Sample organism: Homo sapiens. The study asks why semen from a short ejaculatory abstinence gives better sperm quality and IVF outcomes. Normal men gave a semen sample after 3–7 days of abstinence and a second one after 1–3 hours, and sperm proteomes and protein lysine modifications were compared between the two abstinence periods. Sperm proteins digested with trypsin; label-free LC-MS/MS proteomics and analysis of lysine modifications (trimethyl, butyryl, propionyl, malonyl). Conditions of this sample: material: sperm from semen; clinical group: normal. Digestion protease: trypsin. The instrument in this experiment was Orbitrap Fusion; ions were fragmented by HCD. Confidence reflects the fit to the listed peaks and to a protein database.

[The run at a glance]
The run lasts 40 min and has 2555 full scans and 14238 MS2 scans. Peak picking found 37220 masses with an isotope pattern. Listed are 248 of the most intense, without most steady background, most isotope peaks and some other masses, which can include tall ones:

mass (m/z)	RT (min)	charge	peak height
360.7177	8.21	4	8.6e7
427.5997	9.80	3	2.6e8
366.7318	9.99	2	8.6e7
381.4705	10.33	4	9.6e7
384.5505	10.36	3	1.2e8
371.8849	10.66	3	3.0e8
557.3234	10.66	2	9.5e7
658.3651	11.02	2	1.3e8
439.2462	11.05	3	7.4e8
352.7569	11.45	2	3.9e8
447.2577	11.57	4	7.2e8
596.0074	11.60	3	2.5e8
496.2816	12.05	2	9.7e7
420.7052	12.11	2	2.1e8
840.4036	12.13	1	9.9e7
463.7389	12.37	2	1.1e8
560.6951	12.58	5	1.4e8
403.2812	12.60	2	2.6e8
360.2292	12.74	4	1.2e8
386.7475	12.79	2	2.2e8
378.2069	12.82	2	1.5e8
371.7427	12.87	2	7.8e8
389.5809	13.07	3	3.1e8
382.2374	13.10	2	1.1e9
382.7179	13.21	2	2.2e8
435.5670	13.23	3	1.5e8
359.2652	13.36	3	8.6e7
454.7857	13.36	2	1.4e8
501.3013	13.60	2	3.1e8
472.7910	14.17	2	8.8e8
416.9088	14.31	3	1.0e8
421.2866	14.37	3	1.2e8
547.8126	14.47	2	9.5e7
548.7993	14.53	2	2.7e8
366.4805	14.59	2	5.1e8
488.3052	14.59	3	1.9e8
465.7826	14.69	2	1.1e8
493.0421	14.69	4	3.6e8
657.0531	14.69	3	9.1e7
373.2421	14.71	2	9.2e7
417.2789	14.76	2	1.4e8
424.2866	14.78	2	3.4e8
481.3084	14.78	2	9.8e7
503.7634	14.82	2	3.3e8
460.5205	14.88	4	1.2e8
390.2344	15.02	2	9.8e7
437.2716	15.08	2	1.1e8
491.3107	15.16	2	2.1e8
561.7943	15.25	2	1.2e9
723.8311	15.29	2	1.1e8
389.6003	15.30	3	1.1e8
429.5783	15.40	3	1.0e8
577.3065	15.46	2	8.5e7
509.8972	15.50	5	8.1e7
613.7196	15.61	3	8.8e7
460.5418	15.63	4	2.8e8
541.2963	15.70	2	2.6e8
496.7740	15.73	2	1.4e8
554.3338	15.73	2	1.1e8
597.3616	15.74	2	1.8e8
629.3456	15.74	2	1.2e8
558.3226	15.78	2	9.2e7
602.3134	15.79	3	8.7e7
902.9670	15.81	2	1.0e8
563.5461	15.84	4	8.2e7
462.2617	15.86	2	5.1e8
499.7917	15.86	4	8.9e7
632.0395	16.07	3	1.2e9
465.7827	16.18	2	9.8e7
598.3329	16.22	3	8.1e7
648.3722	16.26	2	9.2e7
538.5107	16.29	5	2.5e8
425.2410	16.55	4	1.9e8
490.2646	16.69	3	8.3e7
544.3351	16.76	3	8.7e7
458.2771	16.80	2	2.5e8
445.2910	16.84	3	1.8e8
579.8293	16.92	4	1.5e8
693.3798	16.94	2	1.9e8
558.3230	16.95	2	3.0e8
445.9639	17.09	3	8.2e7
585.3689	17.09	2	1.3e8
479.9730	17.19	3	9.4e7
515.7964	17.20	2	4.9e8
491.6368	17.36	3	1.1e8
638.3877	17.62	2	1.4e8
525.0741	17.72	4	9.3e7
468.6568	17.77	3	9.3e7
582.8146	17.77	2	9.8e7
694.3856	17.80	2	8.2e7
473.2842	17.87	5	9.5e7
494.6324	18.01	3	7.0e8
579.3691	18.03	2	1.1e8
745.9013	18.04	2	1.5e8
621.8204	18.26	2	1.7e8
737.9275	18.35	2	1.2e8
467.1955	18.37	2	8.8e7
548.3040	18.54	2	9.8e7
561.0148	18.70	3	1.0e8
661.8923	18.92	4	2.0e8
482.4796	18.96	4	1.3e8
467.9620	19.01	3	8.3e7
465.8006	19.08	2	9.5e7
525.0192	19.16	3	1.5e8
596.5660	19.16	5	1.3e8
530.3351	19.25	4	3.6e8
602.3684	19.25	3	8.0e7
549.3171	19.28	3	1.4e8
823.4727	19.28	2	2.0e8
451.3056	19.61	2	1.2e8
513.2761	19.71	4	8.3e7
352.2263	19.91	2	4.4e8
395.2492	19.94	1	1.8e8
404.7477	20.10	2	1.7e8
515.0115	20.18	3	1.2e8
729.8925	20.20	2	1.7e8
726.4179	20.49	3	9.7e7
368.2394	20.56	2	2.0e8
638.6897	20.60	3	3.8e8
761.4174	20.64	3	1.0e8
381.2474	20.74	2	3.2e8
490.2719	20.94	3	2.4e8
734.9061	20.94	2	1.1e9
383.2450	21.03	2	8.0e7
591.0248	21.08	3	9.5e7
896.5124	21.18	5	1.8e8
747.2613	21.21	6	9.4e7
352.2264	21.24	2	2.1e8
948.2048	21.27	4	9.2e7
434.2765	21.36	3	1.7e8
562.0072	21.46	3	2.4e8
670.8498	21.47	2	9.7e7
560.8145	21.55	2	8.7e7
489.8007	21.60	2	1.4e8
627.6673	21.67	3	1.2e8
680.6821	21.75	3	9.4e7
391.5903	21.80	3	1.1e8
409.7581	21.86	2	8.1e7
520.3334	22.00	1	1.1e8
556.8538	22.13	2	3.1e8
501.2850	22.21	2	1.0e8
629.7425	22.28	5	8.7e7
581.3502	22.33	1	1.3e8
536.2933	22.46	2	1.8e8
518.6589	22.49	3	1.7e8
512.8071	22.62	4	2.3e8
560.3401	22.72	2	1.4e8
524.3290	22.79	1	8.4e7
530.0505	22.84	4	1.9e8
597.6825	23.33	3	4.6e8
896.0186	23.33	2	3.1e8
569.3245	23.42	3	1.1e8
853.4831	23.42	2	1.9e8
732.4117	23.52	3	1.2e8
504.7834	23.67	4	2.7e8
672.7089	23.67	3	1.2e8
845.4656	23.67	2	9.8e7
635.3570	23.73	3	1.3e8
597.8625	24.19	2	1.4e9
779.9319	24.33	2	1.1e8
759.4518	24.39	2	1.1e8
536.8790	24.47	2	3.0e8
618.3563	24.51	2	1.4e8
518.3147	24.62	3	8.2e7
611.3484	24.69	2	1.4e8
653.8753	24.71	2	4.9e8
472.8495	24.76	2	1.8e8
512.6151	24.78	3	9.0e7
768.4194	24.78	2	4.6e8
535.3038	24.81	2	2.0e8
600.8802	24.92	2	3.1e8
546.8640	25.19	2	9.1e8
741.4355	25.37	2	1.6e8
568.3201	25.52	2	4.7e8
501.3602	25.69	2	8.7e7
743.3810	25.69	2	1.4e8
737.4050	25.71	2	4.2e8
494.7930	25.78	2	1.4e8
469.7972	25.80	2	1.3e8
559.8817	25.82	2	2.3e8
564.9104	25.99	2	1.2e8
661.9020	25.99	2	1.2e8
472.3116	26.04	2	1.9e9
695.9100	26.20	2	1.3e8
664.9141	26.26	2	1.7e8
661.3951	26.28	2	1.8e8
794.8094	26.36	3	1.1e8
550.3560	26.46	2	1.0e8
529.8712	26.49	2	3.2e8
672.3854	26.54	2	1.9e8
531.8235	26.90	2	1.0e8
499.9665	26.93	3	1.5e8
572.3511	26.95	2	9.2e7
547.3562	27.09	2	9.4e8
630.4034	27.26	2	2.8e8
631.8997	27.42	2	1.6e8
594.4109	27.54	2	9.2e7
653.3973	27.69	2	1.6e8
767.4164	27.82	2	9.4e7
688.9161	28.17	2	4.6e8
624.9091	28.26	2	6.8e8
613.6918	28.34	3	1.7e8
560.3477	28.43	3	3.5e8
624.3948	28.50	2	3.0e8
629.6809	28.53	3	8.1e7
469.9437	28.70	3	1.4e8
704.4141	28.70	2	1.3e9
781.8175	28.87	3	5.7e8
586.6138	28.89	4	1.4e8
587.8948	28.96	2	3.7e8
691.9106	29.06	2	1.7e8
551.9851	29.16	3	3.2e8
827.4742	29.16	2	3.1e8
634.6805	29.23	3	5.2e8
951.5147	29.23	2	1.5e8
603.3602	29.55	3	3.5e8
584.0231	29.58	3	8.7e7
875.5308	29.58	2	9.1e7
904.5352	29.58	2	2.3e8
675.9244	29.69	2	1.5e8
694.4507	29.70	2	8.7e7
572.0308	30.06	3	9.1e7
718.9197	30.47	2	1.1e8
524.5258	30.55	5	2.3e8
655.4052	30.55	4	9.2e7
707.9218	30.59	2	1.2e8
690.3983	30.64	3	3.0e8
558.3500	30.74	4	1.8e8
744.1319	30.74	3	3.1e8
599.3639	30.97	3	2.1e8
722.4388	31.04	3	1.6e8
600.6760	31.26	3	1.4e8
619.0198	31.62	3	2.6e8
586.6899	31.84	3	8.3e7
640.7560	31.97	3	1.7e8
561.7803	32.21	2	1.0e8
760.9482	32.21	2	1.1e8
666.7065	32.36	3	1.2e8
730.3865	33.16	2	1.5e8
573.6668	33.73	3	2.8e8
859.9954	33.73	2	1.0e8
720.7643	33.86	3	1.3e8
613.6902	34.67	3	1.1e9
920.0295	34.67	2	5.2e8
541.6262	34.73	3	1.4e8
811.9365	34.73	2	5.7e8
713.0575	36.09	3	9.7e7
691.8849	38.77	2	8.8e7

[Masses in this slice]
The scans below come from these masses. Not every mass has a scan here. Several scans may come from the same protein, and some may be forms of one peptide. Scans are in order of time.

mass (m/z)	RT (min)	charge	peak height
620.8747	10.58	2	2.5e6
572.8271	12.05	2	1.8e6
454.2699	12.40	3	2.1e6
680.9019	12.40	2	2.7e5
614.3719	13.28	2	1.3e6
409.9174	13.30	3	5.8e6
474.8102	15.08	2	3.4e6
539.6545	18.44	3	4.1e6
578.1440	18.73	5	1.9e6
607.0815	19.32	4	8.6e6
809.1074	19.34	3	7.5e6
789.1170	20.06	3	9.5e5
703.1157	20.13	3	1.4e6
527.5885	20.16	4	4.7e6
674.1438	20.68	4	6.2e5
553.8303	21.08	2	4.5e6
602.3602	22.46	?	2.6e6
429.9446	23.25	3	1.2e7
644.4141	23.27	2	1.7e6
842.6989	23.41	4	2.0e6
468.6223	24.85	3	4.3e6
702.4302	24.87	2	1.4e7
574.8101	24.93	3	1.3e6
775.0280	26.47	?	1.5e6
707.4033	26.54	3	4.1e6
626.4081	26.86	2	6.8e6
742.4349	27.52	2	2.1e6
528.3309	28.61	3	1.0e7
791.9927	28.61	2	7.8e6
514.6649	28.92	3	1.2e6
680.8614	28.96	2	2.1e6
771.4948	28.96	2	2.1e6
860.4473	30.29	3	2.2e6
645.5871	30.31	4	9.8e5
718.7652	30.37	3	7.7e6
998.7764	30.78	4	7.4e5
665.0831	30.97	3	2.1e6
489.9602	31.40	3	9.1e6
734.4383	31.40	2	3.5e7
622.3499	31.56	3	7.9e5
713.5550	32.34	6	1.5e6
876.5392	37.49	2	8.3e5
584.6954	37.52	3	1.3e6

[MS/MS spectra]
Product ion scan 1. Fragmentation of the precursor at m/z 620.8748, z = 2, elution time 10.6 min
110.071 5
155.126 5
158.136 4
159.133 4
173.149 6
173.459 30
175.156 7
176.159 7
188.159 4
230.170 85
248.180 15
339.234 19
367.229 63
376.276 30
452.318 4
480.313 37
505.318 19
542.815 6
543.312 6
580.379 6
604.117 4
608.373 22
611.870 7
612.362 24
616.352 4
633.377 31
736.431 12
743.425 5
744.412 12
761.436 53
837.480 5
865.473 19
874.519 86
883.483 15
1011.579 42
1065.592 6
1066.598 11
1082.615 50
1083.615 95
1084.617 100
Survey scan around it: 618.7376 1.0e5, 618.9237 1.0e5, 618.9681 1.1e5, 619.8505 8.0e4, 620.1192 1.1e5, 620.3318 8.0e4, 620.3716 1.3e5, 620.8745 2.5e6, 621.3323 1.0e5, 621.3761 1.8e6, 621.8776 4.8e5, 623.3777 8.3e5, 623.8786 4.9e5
Leading candidate: (+229.16)-HLQAGEK(+229.16) (uncertain); or (+229.16)-LHQAGEK(+229.16) (outside chance)
Peak assignments (top candidate): 110.071 Imm-H | 230.170 intact tag | 339.234 a1 | 367.229 b1 | 376.276 y1 | 452.318 a2 | 480.313 b2 | 505.318 y2 | 580.379 a3 | 608.373 b3 | 611.870 precursor-H2O²⁺ | 612.362 precursor-NH3²⁺ | 616.352 y4-NH3 | 633.377 y4 | 736.431 b5 | 743.425 y5-H2O | 744.412 y5-NH3 | 761.436 y5 | 837.480 a6 | 865.473 b6 | 874.519 y6

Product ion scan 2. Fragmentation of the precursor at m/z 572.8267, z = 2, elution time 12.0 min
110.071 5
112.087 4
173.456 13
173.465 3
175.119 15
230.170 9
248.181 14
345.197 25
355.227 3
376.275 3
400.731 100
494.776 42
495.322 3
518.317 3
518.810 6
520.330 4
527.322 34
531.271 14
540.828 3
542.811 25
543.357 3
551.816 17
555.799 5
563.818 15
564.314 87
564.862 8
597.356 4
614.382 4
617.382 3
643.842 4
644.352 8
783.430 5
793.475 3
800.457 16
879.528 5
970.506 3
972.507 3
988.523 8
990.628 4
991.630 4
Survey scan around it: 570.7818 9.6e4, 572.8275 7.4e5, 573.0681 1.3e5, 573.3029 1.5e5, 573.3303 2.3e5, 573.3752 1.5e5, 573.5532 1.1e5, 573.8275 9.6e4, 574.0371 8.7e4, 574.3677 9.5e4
Leading candidate: (+229.16)-DIRPVC(+57.02)R (uncertain)
Peak assignments: 112.087 Imm-R-NH3 | 175.119 y1 | 230.170 intact tag | 345.197 b1 | 400.731 y6²⁺ | 531.271 y4 | 563.818 precursor-H2O²⁺ | 564.314 precursor-NH3²⁺ | 597.356 b3-NH3 | 614.382 b3 | 783.430 y6-NH3 | 793.475 b5-NH3 | 800.457 y6

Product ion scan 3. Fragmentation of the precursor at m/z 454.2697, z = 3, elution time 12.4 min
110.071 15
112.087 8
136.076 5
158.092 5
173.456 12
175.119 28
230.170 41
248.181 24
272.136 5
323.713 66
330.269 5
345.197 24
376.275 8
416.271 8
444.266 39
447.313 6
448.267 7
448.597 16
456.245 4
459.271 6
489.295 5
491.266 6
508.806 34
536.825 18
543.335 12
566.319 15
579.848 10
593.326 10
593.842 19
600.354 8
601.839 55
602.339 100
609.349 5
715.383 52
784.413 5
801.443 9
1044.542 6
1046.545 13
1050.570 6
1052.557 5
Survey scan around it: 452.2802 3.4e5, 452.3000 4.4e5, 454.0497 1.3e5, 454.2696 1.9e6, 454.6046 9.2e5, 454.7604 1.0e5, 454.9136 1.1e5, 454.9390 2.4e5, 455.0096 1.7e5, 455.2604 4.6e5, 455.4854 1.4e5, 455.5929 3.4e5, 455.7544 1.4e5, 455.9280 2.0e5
Leading candidate: (+229.16)-DVVGDK(+229.16)NR (secure)
Peak assignments: 112.087 Imm-R-NH3 | 158.092 y1-NH3 | 175.119 y1 | 230.170 intact tag | 272.136 y2-NH3 | 323.713 y3²⁺ | 345.197 b1 | 416.271 a2 | 444.266 b2 | 448.267 precursor-H2O³⁺ | 448.597 precursor-NH3³⁺ | 459.271 y6²⁺ | 508.806 y7²⁺ | 536.825 b6²⁺ | 543.335 b3 | 593.842 b7²⁺ | 600.354 b4 | 715.383 b5 | 801.443 y5-NH3

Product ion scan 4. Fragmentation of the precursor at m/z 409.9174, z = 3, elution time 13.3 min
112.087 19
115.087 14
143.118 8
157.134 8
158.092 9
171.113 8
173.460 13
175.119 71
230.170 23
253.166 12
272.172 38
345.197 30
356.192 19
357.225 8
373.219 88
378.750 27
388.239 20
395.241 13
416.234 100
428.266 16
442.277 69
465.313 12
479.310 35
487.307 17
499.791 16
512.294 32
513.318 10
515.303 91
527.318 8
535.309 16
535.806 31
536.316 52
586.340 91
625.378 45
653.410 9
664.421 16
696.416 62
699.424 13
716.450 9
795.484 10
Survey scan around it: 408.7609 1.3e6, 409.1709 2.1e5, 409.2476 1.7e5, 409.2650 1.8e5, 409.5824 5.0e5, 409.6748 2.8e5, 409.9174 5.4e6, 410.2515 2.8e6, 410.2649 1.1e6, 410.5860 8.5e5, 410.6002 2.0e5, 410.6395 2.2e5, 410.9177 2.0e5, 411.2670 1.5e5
Leading candidate: (+229.16)-DAVALRPTR (secure)
Peak assignments: 112.087 Imm-R-NH3 | 143.118 int(AV-CO) | 158.092 y1-NH3 | 171.113 int(AV) | 175.119 y1 | 230.170 intact tag | 345.197 b1 | 356.192 y3-NH3 | 357.225 y6²⁺ | 373.219 y3 | 388.239 a2 | 416.234 b2 | 428.266 b6²⁺ | 442.277 y8²⁺ | 487.307 a3 | 512.294 y4-NH3 | 515.303 b3 | 527.318 b8²⁺ | 586.340 b4 | 625.378 y5-NH3 | 696.416 y6-NH3 | 699.424 b5 | 795.484 y7-NH3

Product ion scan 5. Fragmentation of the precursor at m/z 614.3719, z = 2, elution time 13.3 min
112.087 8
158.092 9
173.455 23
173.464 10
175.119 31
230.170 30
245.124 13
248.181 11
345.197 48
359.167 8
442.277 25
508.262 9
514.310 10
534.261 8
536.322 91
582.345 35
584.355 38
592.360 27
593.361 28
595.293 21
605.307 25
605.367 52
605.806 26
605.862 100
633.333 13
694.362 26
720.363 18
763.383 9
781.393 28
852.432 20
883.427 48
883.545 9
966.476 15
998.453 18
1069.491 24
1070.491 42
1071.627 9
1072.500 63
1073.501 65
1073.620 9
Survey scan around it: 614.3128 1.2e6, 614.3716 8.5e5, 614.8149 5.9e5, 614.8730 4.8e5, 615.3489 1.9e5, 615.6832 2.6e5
The same neutral mass as scan 4, at another charge and at about the same time. Recurring here: that scan's b1, y1 and y8²⁺.
Leading candidate: (+229.16)-DAVALRPTR (probable)
Peak assignments: 112.087 Imm-R-NH3 | 158.092 y1-NH3 | 175.119 y1 | 230.170 intact tag | 345.197 b1 | 442.277 y8²⁺ | 605.367 precursor-H2O²⁺ | 605.862 precursor-NH3²⁺ | 883.545 y8
Probably mixed in: (+229.16)-DYSVSANSR (2+), giving 508.262 b2 | 534.261 y5 | 595.293 b3 | 633.333 y6 | 694.362 b4 | 720.363 y7 | 781.393 b5 | 852.432 b6 | 883.427 y8 | 966.476 b7

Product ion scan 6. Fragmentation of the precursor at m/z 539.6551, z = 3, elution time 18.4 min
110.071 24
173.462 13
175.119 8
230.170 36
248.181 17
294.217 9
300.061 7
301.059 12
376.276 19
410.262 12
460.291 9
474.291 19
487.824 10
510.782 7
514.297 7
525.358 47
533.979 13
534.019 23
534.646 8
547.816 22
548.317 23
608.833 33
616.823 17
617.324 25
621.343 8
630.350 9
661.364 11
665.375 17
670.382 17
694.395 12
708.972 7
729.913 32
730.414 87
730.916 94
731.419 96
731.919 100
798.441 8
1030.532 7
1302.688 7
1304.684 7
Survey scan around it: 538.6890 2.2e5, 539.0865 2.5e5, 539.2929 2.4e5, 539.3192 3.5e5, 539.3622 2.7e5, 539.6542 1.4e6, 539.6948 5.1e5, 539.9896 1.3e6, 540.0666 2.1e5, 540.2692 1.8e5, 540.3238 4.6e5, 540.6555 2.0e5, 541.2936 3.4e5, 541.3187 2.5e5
Leading candidate: (+229.16)-K(+229.16)MTQMYK(+229.16) (probable)
Peak assignments: 230.170 intact tag | 294.217 b1²⁺ | 376.276 y1 | 410.262 b3²⁺ | 474.291 b4²⁺ | 533.979 precursor-NH3³⁺ | 621.343 b6²⁺ | 670.382 y3 | 798.441 y4 | 1030.532 y6

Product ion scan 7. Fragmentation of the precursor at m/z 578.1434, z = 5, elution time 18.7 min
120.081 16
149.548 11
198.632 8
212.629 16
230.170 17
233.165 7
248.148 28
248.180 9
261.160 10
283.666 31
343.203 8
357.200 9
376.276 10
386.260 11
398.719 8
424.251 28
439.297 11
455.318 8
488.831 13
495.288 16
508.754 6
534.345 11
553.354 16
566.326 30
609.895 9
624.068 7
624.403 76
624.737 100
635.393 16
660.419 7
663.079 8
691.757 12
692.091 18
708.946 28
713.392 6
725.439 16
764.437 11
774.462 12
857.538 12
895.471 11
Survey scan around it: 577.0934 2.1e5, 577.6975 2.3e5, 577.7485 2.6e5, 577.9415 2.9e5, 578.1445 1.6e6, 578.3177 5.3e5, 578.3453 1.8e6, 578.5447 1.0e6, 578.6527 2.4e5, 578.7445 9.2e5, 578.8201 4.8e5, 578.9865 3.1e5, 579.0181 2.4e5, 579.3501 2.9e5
Leading candidate: (+229.16)-GHAAFTSDPK(+229.16)PTIEVSGK(+229.16)K(+229.16) (secure)
Peak assignments: 120.081 Imm-F | 212.629 b2²⁺ | 230.170 intact tag | 248.148 b3²⁺ | 283.666 b4²⁺ | 357.200 b5²⁺ | 376.276 y1 | 398.719 b6-H2O²⁺ | 424.251 b2 | 439.297 y4²⁺ | 455.318 int(PK(+229.16)) | 488.831 y5²⁺ | 495.288 b3 | 508.754 b8²⁺ | 553.354 y6²⁺ | 566.326 b4 | 609.895 y7²⁺ | 624.403 y11³⁺ | 624.737 y11³⁺ M+1 | 660.419 y8²⁺ | 691.757 y13³⁺ | 692.091 y13³⁺ M+1 | 708.946 y9²⁺ | 713.392 b5 | 725.439 y14³⁺ | 774.462 y15³⁺

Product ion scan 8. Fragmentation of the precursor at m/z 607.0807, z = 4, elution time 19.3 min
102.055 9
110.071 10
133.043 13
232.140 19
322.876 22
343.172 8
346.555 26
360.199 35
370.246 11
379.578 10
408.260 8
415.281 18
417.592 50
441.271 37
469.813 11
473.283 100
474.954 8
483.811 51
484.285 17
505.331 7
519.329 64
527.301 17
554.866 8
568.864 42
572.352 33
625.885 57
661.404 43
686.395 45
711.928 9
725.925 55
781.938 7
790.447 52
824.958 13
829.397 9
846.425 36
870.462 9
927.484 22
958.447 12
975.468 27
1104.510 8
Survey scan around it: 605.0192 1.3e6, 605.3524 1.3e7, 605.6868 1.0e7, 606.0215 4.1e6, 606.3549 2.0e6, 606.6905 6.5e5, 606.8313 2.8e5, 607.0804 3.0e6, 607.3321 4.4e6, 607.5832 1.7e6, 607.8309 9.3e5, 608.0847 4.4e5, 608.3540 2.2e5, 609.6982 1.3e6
Leading candidate: (+229.16)-EK(+229.16)LHAVNAEEC(+57.02)NVLQGR (secure)
Peak assignments: 102.055 Imm-E | 110.071 Imm-H | 133.043 Imm-C(cam) | 232.140 y2 | 322.876 b4³⁺ | 343.172 y3-NH3 | 346.555 b5³⁺ | 360.199 y3 | 379.578 b6³⁺ | 415.281 b3²⁺ | 417.592 b7³⁺ | 441.271 b8³⁺ | 473.283 y4 | 483.811 b4²⁺ | 484.285 b9³⁺ | 519.329 b5²⁺ | 527.301 b10³⁺ | 568.864 b6²⁺ | 572.352 y5 | 625.885 b7²⁺ | 661.404 b8²⁺ | 686.395 y6 | 725.925 b9²⁺ | 781.938 b10-NH3²⁺ | 790.447 b10²⁺ | 829.397 y7-NH3 | 846.425 y7 | 870.462 b11²⁺ | 927.484 b12²⁺ | 958.447 y8-NH3 | 975.468 y8 | 1104.510 y9

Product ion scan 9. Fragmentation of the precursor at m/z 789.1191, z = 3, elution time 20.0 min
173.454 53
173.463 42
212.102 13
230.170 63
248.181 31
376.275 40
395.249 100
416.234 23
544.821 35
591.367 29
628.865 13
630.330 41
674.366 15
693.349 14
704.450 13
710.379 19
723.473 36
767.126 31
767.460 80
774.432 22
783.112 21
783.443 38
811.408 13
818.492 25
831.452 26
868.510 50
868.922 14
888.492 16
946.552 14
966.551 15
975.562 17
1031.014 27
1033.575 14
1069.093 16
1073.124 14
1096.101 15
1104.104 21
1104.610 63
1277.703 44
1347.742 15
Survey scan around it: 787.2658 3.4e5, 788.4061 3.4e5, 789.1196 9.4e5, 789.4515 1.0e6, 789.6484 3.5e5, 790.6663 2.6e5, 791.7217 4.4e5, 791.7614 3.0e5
Leading candidate: (+229.16)-ADVDTK(+229.16)PAYQNLSQK(+229.16) (secure)
Peak assignments: 230.170 intact tag | 376.275 y1 | 416.234 b2 | 544.821 b6²⁺ | 591.367 y3 | 628.865 b8²⁺ | 630.330 b4 | 704.450 y4 | 774.432 b10²⁺ | 783.112 precursor-H2O³⁺ | 783.443 precursor-NH3³⁺ | 818.492 y5 | 831.452 b11²⁺ | 868.510 y11²⁺ | 946.552 y6 | 966.551 y13-H2O²⁺ | 975.562 y13²⁺ | 1277.703 y9

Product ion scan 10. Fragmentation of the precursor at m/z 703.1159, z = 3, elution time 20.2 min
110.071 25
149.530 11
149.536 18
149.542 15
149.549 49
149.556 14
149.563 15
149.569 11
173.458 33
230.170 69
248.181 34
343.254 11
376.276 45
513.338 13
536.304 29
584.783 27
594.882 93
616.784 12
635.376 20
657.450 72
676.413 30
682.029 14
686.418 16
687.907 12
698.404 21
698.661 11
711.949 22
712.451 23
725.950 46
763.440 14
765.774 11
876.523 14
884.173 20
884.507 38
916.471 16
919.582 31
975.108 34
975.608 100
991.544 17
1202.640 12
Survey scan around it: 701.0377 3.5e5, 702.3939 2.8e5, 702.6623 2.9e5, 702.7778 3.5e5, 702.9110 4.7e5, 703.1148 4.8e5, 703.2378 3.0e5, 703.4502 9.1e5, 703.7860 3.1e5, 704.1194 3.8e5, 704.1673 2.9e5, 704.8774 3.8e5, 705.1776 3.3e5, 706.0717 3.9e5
Leading candidate: (+229.16)-K(+229.16)K(+229.16)EDYVPALK(+229.16) (probable)
Peak assignments: 230.170 intact tag | 376.276 y1 | 594.882 b4²⁺ | 657.450 y4 | 676.413 b5²⁺ | 725.950 b6²⁺ | 919.582 y6

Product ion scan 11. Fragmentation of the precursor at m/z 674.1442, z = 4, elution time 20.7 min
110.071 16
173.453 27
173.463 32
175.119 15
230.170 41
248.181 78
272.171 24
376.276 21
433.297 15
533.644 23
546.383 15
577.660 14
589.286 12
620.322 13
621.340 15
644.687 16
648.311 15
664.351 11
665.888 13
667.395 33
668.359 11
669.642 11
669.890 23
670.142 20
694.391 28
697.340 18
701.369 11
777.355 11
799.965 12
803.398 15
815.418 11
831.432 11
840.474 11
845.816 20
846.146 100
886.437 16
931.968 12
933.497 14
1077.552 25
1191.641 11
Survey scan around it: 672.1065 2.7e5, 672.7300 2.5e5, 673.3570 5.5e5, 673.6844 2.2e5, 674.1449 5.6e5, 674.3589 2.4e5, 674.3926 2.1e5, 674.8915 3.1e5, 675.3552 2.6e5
Leading candidate: (+229.16)-K(+229.16)LQEQLEK(+229.16)AEDGSSSK(+229.16) (uncertain)
Peak assignments: 230.170 intact tag | 376.276 y1 | 667.395 b11³⁺ | 669.642 precursor-H2O⁴⁺ | 669.890 precursor-NH3⁴⁺ | 670.142 precursor-NH3⁴⁺ M+1 | 694.391 y5 | 933.497 y13²⁺

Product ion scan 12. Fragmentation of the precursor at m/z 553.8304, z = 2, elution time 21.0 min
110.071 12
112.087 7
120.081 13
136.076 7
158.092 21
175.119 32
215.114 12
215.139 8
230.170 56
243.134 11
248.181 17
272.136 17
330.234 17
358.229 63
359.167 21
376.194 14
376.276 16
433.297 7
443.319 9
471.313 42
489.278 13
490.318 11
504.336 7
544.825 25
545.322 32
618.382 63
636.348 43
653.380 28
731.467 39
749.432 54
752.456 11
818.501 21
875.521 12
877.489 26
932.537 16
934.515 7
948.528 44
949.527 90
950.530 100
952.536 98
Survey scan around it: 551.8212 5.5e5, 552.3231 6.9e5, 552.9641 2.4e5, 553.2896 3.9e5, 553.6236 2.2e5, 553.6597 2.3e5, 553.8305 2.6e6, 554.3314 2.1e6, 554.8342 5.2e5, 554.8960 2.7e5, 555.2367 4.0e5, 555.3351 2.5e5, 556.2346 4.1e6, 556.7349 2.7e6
Leading candidate: (+229.16)-QIFISGGR (secure)
Peak assignments: 112.087 Imm-R-NH3 | 120.081 Imm-F | 158.092 y1-NH3 | 175.119 y1 | 215.114 y2-NH3 | 230.170 intact tag | 272.136 y3-NH3 | 330.234 a1 | 358.229 b1 | 359.167 y4-NH3 | 376.194 y4 | 443.319 a2 | 471.313 b2 | 489.278 y5 | 544.825 precursor-H2O²⁺ | 545.322 precursor-NH3²⁺ | 618.382 b3 | 636.348 y6 | 731.467 b4 | 749.432 y7 | 818.501 b5 | 875.521 b6 | 932.537 b7

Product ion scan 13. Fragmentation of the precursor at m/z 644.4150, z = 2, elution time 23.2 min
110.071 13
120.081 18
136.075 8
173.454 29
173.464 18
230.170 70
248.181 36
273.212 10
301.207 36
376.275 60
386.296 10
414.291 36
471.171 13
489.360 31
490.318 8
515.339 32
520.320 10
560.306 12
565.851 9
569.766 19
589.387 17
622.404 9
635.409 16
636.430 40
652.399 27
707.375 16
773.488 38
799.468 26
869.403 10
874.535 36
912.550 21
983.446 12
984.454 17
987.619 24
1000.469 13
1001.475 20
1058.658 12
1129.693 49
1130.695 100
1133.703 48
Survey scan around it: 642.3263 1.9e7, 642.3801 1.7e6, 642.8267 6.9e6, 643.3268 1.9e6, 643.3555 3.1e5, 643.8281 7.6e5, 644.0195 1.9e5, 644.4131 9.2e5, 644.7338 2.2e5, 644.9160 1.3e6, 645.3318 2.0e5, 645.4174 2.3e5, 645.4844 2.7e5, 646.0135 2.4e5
Leading candidate: (+229.16)-ALTHFLK(+229.16) (secure)
Peak assignments: 110.071 Imm-H | 120.081 Imm-F | 230.170 intact tag | 273.212 a1 | 301.207 b1 | 376.275 y1 | 386.296 a2 | 414.291 b2 | 489.360 y2 | 515.339 b3 | 635.409 precursor-H2O²⁺ | 636.430 y3 | 652.399 b4 | 773.488 y4 | 799.468 b5 | 874.535 y5 | 912.550 b6 | 987.619 y6

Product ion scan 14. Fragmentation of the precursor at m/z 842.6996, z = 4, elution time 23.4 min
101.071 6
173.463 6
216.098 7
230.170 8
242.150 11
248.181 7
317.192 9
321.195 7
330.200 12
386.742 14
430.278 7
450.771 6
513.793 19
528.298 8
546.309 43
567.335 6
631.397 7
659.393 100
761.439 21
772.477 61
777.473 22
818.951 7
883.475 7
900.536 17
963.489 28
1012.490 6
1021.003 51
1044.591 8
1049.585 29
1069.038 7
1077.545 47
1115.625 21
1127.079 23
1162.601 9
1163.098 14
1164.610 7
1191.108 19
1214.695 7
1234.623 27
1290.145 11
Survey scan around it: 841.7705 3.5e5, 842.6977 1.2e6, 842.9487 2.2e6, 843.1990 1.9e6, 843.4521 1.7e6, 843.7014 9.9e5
Leading candidate: (+229.16)-SQTIIQSGAVIDC(+57.02)EDK(+229.16)N(+0.98)GNTPLHIAAR (secure)
Peak assignments: 101.071 Imm-Q | 216.098 int(QS) | 230.170 intact tag | 242.150 int(IQ) | 317.192 y3 | 430.278 y4 | 528.298 b3-H2O | 546.309 b3 | 567.335 y5 | 631.397 a4 | 659.393 b4 | 761.439 y12²⁺ | 772.477 b5 | 777.473 y7 | 818.951 y13²⁺ | 883.475 y14²⁺ | 900.536 b6 | 963.489 y15²⁺ | 1012.490 y16-NH3²⁺ | 1021.003 y16²⁺ | 1044.591 b8 | 1049.585 y10 | 1069.038 y17-NH3²⁺ | 1077.545 y17²⁺ | 1115.625 b9 | 1127.079 y18²⁺ | 1162.601 y19²⁺ | 1163.098 y19²⁺ M+1 | 1164.610 y11 | 1191.108 y20²⁺ | 1214.695 b10 | 1234.623 y21²⁺ | 1290.145 y22-NH3²⁺

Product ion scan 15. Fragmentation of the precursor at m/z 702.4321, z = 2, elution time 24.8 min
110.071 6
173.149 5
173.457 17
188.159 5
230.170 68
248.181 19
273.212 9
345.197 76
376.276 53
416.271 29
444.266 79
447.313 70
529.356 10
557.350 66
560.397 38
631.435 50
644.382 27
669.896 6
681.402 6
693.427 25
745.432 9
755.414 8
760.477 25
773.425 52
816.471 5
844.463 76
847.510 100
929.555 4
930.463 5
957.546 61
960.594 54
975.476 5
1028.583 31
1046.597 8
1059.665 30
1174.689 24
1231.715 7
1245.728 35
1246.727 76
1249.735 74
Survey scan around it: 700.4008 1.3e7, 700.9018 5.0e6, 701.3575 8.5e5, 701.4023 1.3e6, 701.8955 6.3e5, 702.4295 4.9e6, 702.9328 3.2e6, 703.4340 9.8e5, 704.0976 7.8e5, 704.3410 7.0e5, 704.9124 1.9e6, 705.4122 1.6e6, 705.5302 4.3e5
Leading candidate: (+229.16)-DVISEAIAK(+229.16) (secure)
Peak assignments: 230.170 intact tag | 345.197 b1 | 376.276 y1 | 416.271 a2 | 444.266 b2 | 447.313 y2 | 529.356 a3 | 557.350 b3 | 560.397 y3 | 631.435 y4 | 644.382 b4 | 693.427 precursor-H2O²⁺ | 745.432 a5 | 755.414 b5-H2O | 760.477 y5 | 773.425 b5 | 816.471 a6 | 844.463 b6 | 847.510 y6 | 929.555 a7 | 957.546 b7 | 960.594 y7 | 1028.583 b8 | 1059.665 y8

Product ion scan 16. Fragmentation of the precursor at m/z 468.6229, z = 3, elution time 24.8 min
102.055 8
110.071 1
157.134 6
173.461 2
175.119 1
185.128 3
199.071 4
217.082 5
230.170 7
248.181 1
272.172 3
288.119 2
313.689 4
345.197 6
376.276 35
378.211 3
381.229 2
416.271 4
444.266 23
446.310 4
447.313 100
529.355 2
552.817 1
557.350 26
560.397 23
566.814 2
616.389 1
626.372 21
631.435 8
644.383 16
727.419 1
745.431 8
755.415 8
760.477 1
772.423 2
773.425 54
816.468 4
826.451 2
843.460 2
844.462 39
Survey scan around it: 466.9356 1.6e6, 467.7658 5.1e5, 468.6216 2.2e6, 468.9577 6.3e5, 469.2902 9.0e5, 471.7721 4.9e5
Same neutral mass as scan 15, at another charge and at about the same time. Shared peaks include scan 15's b4, b5, b6, y1, y2, y3, y4 and y5.
Leading candidate: (+229.16)-DVISEAIAK(+229.16) (secure)
Peak assignments: 102.055 Imm-E | 157.134 int(AI-CO) | 185.128 int(AI) | 199.071 int(SE-H2O) | 217.082 int(SE) | 230.170 intact tag | 288.119 int(SEA) | 345.197 b1 | 376.276 y1 | 416.271 a2 | 444.266 b2 | 447.313 y2 | 529.355 a3 | 557.350 b3 | 560.397 y3 | 616.389 a4 | 626.372 b4-H2O | 631.435 y4 | 644.383 b4 | 745.431 a5 | 755.415 b5-H2O | 760.477 y5 | 773.425 b5 | 816.468 a6 | 826.451 b6-H2O | 844.462 b6

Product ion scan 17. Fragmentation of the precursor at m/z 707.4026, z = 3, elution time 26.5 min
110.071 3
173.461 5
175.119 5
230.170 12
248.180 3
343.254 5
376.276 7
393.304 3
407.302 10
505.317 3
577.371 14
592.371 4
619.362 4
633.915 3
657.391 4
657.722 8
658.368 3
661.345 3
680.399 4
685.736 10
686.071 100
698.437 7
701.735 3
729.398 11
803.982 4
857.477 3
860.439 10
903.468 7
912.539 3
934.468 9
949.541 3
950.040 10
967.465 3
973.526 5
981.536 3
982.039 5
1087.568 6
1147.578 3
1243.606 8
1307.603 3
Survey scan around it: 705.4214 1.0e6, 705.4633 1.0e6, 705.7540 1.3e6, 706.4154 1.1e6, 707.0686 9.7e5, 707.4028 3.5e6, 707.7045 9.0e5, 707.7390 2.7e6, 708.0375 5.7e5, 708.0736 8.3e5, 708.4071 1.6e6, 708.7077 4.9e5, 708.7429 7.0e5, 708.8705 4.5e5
Leading candidate: (+229.16)-LLK(+229.16)PQDLEM(+15.99)QFQR (secure)
Peak assignments: 175.119 y1 | 230.170 intact tag | 343.254 b1 | 407.302 b3²⁺ | 577.371 b6²⁺ | 633.915 b7²⁺ | 661.345 y5-CH4SO | 686.071 precursor-CH4SO³⁺ | 698.437 b8²⁺ | 903.468 y7-CH4SO | 967.465 y7 | 1243.606 y10-CH4SO | 1307.603 y10

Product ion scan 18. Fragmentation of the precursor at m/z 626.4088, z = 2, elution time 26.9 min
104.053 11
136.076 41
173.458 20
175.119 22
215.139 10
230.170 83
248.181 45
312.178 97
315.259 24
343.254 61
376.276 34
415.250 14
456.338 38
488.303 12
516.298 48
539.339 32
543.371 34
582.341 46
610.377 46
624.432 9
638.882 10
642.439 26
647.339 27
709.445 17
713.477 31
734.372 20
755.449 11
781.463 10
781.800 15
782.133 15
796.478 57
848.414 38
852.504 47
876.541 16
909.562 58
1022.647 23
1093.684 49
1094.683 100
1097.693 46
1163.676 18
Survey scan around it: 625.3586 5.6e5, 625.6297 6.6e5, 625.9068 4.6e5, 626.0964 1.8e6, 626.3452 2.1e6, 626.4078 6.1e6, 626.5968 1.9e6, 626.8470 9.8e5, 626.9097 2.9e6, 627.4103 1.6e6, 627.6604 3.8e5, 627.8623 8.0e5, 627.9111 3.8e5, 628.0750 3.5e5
Leading candidate: (+229.16)-LLSLYGK(+229.16) (outside chance); or (+229.16)-LLSLGYK(+229.16) (outside chance)
Peak assignments (top candidate): 136.076 Imm-Y | 230.170 intact tag | 315.259 a1 | 343.254 b1 | 376.276 y1 | 456.338 b2 | 543.371 b3 | 709.445 y4 | 796.478 y5 | 876.541 b6 | 909.562 y6

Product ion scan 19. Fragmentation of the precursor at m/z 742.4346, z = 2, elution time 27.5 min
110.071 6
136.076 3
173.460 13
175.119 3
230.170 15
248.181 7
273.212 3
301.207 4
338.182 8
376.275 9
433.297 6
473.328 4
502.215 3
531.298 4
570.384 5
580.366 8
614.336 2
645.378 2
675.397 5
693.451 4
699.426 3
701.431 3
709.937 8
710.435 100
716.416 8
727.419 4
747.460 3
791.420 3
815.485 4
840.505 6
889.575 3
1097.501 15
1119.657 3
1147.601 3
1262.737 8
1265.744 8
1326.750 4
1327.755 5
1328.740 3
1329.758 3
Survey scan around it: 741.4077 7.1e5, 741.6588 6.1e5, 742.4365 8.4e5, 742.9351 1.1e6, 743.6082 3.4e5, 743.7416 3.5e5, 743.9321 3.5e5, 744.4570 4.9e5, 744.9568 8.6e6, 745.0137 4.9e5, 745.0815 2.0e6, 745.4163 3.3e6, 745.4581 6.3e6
Leading candidate: (+229.16)-ATEM(+15.99)LIFGK(+229.16) (probable)
Peak assignments: 230.170 intact tag | 273.212 a1 | 301.207 b1 | 376.275 y1 | 433.297 y2 | 531.298 b3 | 580.366 y3 | 614.336 b4-CH4SO | 693.451 y4 | 710.435 precursor-CH4SO²⁺ | 727.419 b5-CH4SO | 791.420 b5 | 840.505 b6-CH4SO | 889.575 y6-CH4SO | 1119.657 y8-CH4SO

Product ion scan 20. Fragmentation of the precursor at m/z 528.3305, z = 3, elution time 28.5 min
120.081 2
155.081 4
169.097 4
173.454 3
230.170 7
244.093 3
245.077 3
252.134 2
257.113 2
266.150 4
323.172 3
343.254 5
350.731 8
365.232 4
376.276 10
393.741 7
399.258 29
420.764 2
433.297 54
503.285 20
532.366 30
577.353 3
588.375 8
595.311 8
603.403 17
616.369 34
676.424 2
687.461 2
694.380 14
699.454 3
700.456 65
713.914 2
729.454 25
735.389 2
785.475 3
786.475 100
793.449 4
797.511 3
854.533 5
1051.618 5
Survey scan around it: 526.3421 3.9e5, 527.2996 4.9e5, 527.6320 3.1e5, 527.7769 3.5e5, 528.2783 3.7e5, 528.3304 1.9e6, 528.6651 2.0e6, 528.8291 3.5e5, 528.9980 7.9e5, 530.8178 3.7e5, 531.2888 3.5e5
Leading candidate: (+229.16)-IC(+57.02)ILGPPAVGK(+229.16) (secure)
Peak assignments: 155.081 int(GP) | 169.097 int(PA) | 230.170 intact tag | 252.134 int(GPP) | 266.150 int(PPA) | 323.172 int(GPPA) | 343.254 b1 | 350.731 y5²⁺ | 376.276 y1 | 399.258 y6²⁺ | 433.297 y2 | 503.285 b2 | 532.366 y3 | 588.375 a3 | 603.403 y4 | 616.369 b3 | 700.456 y5 | 729.454 b4 | 786.475 b5 | 797.511 y6 | 854.533 y7 | 1051.618 b8

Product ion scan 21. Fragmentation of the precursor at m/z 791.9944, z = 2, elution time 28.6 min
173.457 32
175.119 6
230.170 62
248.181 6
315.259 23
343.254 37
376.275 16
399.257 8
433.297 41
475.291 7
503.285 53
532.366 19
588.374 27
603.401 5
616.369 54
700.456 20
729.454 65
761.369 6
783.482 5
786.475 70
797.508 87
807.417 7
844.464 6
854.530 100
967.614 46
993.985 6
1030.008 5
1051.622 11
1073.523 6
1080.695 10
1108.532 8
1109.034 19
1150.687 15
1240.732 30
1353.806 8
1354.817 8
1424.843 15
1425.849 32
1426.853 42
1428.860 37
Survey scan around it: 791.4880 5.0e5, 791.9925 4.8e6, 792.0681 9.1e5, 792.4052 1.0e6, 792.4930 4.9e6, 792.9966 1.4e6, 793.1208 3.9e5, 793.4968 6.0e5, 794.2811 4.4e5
The same neutral mass as scan 20, in a different charge state and at about the same time. Recurring here: that scan's y1, y2, y3, y4, y5, y6, y6²⁺ and y7.
Leading candidate: (+229.16)-IC(+57.02)ILGPPAVGK(+229.16) (secure)
Peak assignments: 230.170 intact tag | 315.259 a1 | 343.254 b1 | 376.275 y1 | 399.257 y6²⁺ | 433.297 y2 | 475.291 a2 | 503.285 b2 | 532.366 y3 | 588.374 a3 | 603.401 y4 | 616.369 b3 | 700.456 y5 | 729.454 b4 | 783.482 precursor-NH3²⁺ | 786.475 b5 | 797.508 y6 | 854.530 y7 | 967.614 y8 | 1051.622 b8 | 1080.695 y9 | 1150.687 b9 | 1240.732 y10

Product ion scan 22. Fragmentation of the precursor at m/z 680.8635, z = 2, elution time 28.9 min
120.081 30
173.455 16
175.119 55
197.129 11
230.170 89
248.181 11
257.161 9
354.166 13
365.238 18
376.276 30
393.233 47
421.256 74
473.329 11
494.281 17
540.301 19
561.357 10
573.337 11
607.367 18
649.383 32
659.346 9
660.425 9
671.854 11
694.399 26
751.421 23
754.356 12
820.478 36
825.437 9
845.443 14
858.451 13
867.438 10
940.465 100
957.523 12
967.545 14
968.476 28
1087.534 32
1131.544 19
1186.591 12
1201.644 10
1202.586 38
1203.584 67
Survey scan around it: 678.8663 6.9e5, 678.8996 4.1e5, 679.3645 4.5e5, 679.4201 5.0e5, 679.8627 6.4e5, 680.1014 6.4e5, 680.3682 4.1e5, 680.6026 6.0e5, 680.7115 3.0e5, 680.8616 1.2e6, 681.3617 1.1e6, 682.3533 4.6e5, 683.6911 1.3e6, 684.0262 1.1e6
Leading candidate: (+229.16)-YTISMDFVR (secure)
Peak assignments: 120.081 Imm-F | 175.119 y1 | 230.170 intact tag | 257.161 y2-NH3 | 365.238 a1 | 393.233 b1 | 421.256 y3 | 494.281 b2 | 607.367 b3 | 671.854 precursor-H2O²⁺ | 694.399 b4 | 754.356 y6 | 825.437 b5 | 867.438 y7 | 940.465 b6 | 1087.534 b7

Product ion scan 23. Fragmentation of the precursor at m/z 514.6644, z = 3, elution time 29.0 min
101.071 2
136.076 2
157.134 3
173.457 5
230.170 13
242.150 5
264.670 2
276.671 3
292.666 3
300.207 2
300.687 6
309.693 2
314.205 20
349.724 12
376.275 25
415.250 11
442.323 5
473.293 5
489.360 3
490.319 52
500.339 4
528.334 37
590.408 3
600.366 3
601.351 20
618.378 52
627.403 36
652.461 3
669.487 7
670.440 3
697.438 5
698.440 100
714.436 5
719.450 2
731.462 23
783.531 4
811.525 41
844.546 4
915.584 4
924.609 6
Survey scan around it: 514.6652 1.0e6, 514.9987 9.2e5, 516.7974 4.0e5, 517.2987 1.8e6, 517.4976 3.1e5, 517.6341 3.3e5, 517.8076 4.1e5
Leading candidate: (+229.16)-GQIVAILQNK(+229.16) (secure)
Peak assignments: 101.071 Imm-Q | 230.170 intact tag | 242.150 int(QI) | 309.693 y3²⁺ | 376.275 y1 | 415.250 b2 | 473.293 y2-NH3 | 490.319 y2 | 500.339 a3 | 528.334 b3 | 600.366 y3-H2O | 601.351 y3-NH3 | 618.378 y3 | 627.403 b4 | 698.440 b5 | 714.436 y4-NH3 | 731.462 y4 | 783.531 a6 | 811.525 b6 | 844.546 y5 | 915.584 y6 | 924.609 b7

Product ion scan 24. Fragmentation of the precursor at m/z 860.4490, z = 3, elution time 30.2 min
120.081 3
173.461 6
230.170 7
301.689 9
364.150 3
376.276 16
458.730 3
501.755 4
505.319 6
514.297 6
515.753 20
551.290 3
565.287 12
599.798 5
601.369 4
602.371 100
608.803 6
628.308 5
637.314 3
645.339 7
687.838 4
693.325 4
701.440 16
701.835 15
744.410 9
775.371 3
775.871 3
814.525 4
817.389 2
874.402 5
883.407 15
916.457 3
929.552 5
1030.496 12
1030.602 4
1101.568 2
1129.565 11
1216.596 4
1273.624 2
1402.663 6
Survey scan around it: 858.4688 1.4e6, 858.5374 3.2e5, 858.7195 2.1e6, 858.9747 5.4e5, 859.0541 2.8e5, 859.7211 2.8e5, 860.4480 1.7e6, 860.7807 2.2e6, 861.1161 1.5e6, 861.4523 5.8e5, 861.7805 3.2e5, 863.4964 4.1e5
Leading candidate: (+229.16)-FHMVDGNVSGEFTDLVPEK(+229.16) (secure)
Peak assignments: 120.081 Imm-F | 230.170 intact tag | 301.689 y3²⁺ | 364.150 int(FTD) | 376.276 y1 | 458.730 b6²⁺ | 505.319 y2 | 514.297 b2 | 515.753 b7²⁺ | 565.287 b8²⁺ | 599.798 b9-H2O²⁺ | 602.371 y3 | 608.803 b9²⁺ | 628.308 b10-H2O²⁺ | 637.314 b10²⁺ | 645.339 b3 | 693.325 b11-NH3²⁺ | 701.440 y4 | 701.835 b11²⁺ | 744.410 b4 | 775.371 b12²⁺ | 775.871 b12²⁺ M+1 | 814.525 y5 | 874.402 b14-H2O²⁺ | 883.407 b14²⁺ | 916.457 b6 | 929.552 y6 | 1030.496 b7 | 1030.602 y7 | 1101.568 a8 | 1129.565 b8 | 1216.596 b9 | 1273.624 b10 | 1402.663 b11

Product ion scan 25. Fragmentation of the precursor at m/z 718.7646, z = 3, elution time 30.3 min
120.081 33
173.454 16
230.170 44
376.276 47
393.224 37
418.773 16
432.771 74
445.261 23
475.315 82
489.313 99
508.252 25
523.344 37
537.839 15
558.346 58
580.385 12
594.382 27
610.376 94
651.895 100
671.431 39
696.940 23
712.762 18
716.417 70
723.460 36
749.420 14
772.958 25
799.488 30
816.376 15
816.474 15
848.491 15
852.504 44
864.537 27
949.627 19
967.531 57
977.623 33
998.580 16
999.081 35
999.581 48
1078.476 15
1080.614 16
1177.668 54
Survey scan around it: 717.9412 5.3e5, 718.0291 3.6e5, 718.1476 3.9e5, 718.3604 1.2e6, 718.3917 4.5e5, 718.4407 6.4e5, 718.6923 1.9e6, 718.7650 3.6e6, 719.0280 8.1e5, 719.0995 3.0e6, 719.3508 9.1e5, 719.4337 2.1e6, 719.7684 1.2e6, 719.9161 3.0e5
Leading candidate: (+229.16)-K(+229.16)YNLPIDELSFK(+229.16) (secure)
Peak assignments: 120.081 Imm-F | 230.170 intact tag | 376.276 y1 | 432.771 b3²⁺ | 489.313 b4²⁺ | 523.344 y2 | 537.839 b5²⁺ | 594.382 b6²⁺ | 610.376 y3 | 651.895 b7²⁺ | 712.762 precursor-H2O³⁺ | 716.417 b8²⁺ | 723.460 y4 | 772.958 b9²⁺ | 816.474 b10²⁺ | 852.504 y5 | 864.537 b3 | 949.627 a4 | 967.531 y6 | 977.623 b4 | 1080.614 y7 | 1177.668 y8

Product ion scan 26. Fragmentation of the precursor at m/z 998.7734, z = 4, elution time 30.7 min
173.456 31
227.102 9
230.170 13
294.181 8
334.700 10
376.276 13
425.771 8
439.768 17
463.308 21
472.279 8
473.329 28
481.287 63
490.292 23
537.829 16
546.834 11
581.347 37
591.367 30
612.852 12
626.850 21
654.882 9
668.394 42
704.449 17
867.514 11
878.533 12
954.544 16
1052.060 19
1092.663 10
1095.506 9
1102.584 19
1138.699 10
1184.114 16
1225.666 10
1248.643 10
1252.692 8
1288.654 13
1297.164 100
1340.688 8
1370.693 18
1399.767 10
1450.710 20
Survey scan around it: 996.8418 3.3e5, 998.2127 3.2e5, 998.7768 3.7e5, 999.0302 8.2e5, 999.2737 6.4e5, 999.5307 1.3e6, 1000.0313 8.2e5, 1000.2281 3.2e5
Leading candidate: (+229.16)-ITHSPLTIC(+57.02)FPEYTGANK(+229.16)YDEAASYIQSK(+229.16) (secure)
Peak assignments: 227.102 int(PE) | 230.170 intact tag | 334.700 b4²⁺ | 376.276 y1 | 439.768 b6²⁺ | 463.308 y2 | 481.287 b7-H2O²⁺ | 490.292 b7²⁺ | 537.829 b8-H2O²⁺ | 546.834 b8²⁺ | 591.367 y3 | 626.850 b9²⁺ | 668.394 b4 | 704.449 y4 | 867.514 y5 | 878.533 b6 | 954.544 y6 | 1052.060 y15²⁺ | 1092.663 b8 | 1102.584 y16²⁺ | 1184.114 y17²⁺ | 1225.666 y9 | 1248.643 y18²⁺ | 1252.692 b9 | 1288.654 y19-NH3²⁺ | 1297.164 y19²⁺ | 1340.688 y10 | 1370.693 y20²⁺ | 1399.767 b10 | 1450.710 y21²⁺

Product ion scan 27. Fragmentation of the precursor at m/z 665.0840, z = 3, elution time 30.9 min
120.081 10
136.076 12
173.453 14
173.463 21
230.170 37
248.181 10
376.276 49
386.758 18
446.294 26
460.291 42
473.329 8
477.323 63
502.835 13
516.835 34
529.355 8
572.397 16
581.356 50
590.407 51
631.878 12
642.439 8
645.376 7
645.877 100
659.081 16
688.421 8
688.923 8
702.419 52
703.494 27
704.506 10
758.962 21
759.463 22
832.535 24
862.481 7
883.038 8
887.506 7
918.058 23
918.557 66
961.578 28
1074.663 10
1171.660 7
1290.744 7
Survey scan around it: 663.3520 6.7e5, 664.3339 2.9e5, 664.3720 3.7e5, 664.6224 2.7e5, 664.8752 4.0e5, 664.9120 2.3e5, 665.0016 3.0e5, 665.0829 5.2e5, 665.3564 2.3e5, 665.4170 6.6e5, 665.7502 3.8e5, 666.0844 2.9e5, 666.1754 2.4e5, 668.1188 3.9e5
Leading candidate: (+229.16)-K(+229.16)GQFIEELITK(+229.16) (secure)
Peak assignments: 120.081 Imm-F | 230.170 intact tag | 376.276 y1 | 386.758 b3²⁺ | 460.291 b4²⁺ | 477.323 y2 | 516.835 b5²⁺ | 572.397 y3-H2O | 581.356 b6²⁺ | 590.407 y3 | 645.877 b7²⁺ | 659.081 precursor-H2O³⁺ | 702.419 b8²⁺ | 703.494 y4 | 758.962 b9²⁺ | 759.463 b9²⁺ M+1 | 832.535 y5 | 961.578 y6 | 1074.663 y7 | 1290.744 b7

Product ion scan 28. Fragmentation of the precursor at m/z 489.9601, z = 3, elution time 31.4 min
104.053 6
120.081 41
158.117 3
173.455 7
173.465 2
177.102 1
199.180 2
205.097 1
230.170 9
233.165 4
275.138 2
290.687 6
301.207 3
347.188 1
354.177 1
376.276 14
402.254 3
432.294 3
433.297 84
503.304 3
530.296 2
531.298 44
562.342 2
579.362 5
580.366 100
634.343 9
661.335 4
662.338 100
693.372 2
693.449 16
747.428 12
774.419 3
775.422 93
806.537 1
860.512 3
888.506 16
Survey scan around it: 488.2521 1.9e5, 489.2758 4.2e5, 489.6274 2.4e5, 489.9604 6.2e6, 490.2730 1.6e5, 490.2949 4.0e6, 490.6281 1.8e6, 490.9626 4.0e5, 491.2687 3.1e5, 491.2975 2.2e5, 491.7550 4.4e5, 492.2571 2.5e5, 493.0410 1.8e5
Relative to scan 19, this peptide measures about 16.00 Da lighter. The peaks in common include scan 19's b1, b3, y1, y2, y3 and y4. Shifted by that mass: scan 19's b5 to 775.422.
Leading candidate: (+229.16)-ATEMLIFGK(+229.16) (secure)
Peak assignments: 104.053 Imm-M | 120.081 Imm-F | 177.102 int(FG-CO) | 205.097 int(FG) | 230.170 intact tag | 290.687 y3²⁺ | 301.207 b1 | 376.276 y1 | 402.254 b2 | 433.297 y2 | 503.304 a3 | 531.298 b3 | 580.366 y3 | 634.343 a4 | 662.338 b4 | 693.449 y4 | 747.428 a5 | 775.422 b5 | 806.537 y5 | 860.512 a6 | 888.506 b6

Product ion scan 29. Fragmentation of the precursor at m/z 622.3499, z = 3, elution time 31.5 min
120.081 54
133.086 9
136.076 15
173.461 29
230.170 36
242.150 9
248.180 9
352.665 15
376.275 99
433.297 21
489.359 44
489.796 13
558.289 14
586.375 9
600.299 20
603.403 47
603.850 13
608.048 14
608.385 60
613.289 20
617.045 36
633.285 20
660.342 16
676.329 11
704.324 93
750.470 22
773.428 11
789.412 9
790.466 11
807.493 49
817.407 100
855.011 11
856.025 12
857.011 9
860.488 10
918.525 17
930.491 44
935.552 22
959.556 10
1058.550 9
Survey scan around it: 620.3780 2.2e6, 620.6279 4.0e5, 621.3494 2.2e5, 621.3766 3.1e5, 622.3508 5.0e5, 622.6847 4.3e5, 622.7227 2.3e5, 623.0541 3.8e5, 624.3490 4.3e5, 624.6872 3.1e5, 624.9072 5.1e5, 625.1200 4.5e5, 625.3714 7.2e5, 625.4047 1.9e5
Leading candidate: (+229.16)-C(+57.02)ENALLQGFNLK(+229.16) (secure)
Peak assignments: 120.081 Imm-F | 230.170 intact tag | 242.150 int(LQ) | 376.275 y1 | 489.359 y2 | 586.375 y3-NH3 | 603.403 y3 | 633.285 b3 | 676.329 a4 | 704.324 b4 | 750.470 y4 | 789.412 a5 | 790.466 y5-NH3 | 807.493 y5 | 817.407 b5 | 918.525 y6-NH3 | 930.491 b6 | 935.552 y6 | 1058.550 b7

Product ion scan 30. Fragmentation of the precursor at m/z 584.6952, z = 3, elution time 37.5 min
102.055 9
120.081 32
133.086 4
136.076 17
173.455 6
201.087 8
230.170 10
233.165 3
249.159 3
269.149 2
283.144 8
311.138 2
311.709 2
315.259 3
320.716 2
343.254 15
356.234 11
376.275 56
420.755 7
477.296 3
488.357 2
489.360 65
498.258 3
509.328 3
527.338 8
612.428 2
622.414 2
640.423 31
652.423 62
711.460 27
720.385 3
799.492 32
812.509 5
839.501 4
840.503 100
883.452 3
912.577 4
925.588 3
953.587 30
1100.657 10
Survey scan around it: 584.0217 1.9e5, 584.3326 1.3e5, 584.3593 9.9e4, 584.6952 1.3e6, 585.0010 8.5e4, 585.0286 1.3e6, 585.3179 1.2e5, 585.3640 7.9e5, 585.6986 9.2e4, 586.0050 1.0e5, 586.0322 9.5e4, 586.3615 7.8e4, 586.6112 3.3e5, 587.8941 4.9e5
Leading candidate: (+229.16)-IPSLAELFYLK(+229.16) (secure)
Peak assignments: 102.055 Imm-E | 120.081 Imm-F | 136.076 Imm-Y | 201.087 int(AE) | 230.170 intact tag | 283.144 int(FY-CO) | 311.138 int(FY) | 315.259 a1 | 343.254 b1 | 376.275 y1 | 489.360 y2 | 498.258 int(PSLAE) | 509.328 b3-H2O | 527.338 b3 | 612.428 a4 | 622.414 b4-H2O | 640.423 b4 | 652.423 y3 | 711.460 b5 | 799.492 y4 | 812.509 a6 | 840.503 b6 | 912.577 y5 | 925.588 a7 | 953.587 b7 | 1100.657 b8

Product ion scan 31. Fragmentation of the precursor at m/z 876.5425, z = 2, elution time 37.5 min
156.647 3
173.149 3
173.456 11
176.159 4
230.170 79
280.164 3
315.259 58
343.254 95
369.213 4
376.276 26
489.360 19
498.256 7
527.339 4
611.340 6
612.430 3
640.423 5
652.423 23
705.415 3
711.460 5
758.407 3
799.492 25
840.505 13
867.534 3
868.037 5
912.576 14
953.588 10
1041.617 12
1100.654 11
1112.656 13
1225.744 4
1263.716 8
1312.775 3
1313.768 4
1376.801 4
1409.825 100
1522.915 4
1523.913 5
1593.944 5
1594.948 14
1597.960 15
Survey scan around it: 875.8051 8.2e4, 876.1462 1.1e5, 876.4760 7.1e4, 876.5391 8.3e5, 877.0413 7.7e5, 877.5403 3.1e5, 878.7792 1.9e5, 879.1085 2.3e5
The same neutral mass as scan 30, at another charge and at about the same time. Recurring here: scan 30's b6, b7, b8, y1, y2, y3, y4 and y5.
Leading candidate: (+229.16)-IPSLAELFYLK(+229.16) (secure)
Peak assignments: 230.170 intact tag | 315.259 a1 | 343.254 b1 | 369.213 int(PSLA) | 376.276 y1 | 489.360 y2 | 498.256 int(PSLAE) | 527.339 b3 | 611.340 int(PSLAEL) | 612.430 a4 | 640.423 b4 | 652.423 y3 | 705.415 y10²⁺ | 711.460 b5 | 799.492 y4 | 840.505 b6 | 867.534 precursor-H2O²⁺ | 868.037 precursor-H2O²⁺ M+1 | 912.576 y5 | 953.588 b7 | 1041.617 y6 | 1100.654 b8 | 1112.656 y7 | 1225.744 y8 | 1263.716 b9 | 1312.775 y9 | 1313.768 y9 M+1 | 1376.801 b10 | 1409.825 y10

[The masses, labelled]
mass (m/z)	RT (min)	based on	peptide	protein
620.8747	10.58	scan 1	(+229.16)-HLQAGEK(+229.16) (only a guess)	-
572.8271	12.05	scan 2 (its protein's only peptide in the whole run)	(+229.16)-DIRPVC(+57.02)R (uncertain)	DDX39A, if the peptide is right (rests on one peptide)
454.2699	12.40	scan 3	(+229.16)-DVVGDK(+229.16)NR	SKIC3
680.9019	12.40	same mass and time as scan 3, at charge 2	(+229.16)-DVVGDK(+229.16)NR	SKIC3
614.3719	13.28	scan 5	(+229.16)-DAVALRPTR	DNAH6
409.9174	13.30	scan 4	(+229.16)-DAVALRPTR	DNAH6
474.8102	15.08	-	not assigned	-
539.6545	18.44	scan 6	(+229.16)-K(+229.16)MTQMYK(+229.16)	DNAH6
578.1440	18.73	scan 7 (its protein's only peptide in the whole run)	(+229.16)-GHAAFTSDPK(+229.16)PTIEVSGK(+229.16)K(+229.16)	GSR (rests on one peptide)
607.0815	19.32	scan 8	(+229.16)-EK(+229.16)LHAVNAEEC(+57.02)NVLQGR	ECI2
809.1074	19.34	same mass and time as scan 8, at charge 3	(+229.16)-EK(+229.16)LHAVNAEEC(+57.02)NVLQGR	ECI2
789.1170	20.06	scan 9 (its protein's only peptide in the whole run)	(+229.16)-ADVDTK(+229.16)PAYQNLSQK(+229.16)	BOD1L2 (rests on one peptide)
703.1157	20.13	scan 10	(+229.16)-K(+229.16)K(+229.16)EDYVPALK(+229.16)	SKIC3
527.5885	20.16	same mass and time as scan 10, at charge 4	(+229.16)-K(+229.16)K(+229.16)EDYVPALK(+229.16)	SKIC3
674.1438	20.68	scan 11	(+229.16)-K(+229.16)LQEQLEK(+229.16)AEDGSSSK(+229.16) (uncertain)	RRBP1, if the peptide is right
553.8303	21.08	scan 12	(+229.16)-QIFISGGR	DNAH6
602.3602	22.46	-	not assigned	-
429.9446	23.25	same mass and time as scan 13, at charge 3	(+229.16)-ALTHFLK(+229.16)	SKIC3
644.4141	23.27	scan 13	(+229.16)-ALTHFLK(+229.16)	SKIC3
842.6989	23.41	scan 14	(+229.16)-SQTIIQSGAVIDC(+57.02)EDK(+229.16)N(+0.98)GNTPLHIAAR	ANKRD28
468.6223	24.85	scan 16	(+229.16)-DVISEAIAK(+229.16)	AK7
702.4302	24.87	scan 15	(+229.16)-DVISEAIAK(+229.16)	AK7
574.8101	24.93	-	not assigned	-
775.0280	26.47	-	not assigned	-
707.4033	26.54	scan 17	(+229.16)-LLK(+229.16)PQDLEM(+15.99)QFQR	CPT1B
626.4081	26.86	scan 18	(+229.16)-LLSLYGK(+229.16) (only a guess)	a variant or close relative of CPT1B, if the peptide is right
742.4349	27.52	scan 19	(+229.16)-ATEM(+15.99)LIFGK(+229.16)	ECI2
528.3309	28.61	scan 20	(+229.16)-IC(+57.02)ILGPPAVGK(+229.16)	AK7
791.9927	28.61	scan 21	(+229.16)-IC(+57.02)ILGPPAVGK(+229.16)	AK7
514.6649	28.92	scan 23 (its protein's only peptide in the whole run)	(+229.16)-GQIVAILQNK(+229.16)	ARHGEF37 (rests on one peptide)
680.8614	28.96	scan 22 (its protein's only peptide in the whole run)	(+229.16)-YTISMDFVR	COG2 (rests on one peptide)
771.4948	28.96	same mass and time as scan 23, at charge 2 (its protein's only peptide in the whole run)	(+229.16)-GQIVAILQNK(+229.16)	ARHGEF37 (rests on one peptide)
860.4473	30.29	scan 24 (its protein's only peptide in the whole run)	(+229.16)-FHMVDGNVSGEFTDLVPEK(+229.16)	AHSA1 (rests on one peptide)
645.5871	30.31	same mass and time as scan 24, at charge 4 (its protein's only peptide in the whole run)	(+229.16)-FHMVDGNVSGEFTDLVPEK(+229.16)	AHSA1 (rests on one peptide)
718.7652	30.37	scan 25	(+229.16)-K(+229.16)YNLPIDELSFK(+229.16)	DNAH6
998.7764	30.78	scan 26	(+229.16)-ITHSPLTIC(+57.02)FPEYTGANK(+229.16)YDEAASYIQSK(+229.16)	GNAI2
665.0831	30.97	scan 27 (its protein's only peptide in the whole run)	(+229.16)-K(+229.16)GQFIEELITK(+229.16)	TRIP4 (rests on one peptide)
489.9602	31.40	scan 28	(+229.16)-ATEMLIFGK(+229.16)	ECI2
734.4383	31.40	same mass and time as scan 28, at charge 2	(+229.16)-ATEMLIFGK(+229.16)	ECI2
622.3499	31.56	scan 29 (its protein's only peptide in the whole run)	(+229.16)-C(+57.02)ENALLQGFNLK(+229.16)	TSSK3 (rests on one peptide)
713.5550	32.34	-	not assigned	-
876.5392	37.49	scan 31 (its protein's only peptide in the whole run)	(+229.16)-IPSLAELFYLK(+229.16)	CFAP410 (rests on one peptide)
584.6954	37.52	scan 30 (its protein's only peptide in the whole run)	(+229.16)-IPSLAELFYLK(+229.16)	CFAP410 (rests on one peptide)

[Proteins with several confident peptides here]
- Scans 3, 10 and 13: 3 peptides of Superkiller complex protein 3 (SKIC3, Q6PGP7). These scans cover residues 478-484, 505-512 and 661-670 of its 1564 residues.
- Scans 4, 5, 6, 12 and 25: 4 peptides of Dynein axonemal heavy chain 6 (DNAH6, Q9C0G6). These scans cover residues 659-667, 1624-1630, 3142-3149 and 4008-4019 of its 4158 residues.
- Scans 8, 19 and 28: 2 peptides of Enoyl-CoA delta isomerase 2 (ECI2, O75521). These scans cover residues 296-304 and 358-374 of its 394 residues.
- Scans 15, 16, 20 and 21: 2 peptides of Adenylate kinase 7 (AK7, Q96M32). These scans cover residues 370-380 and 400-408 of its 723 residues.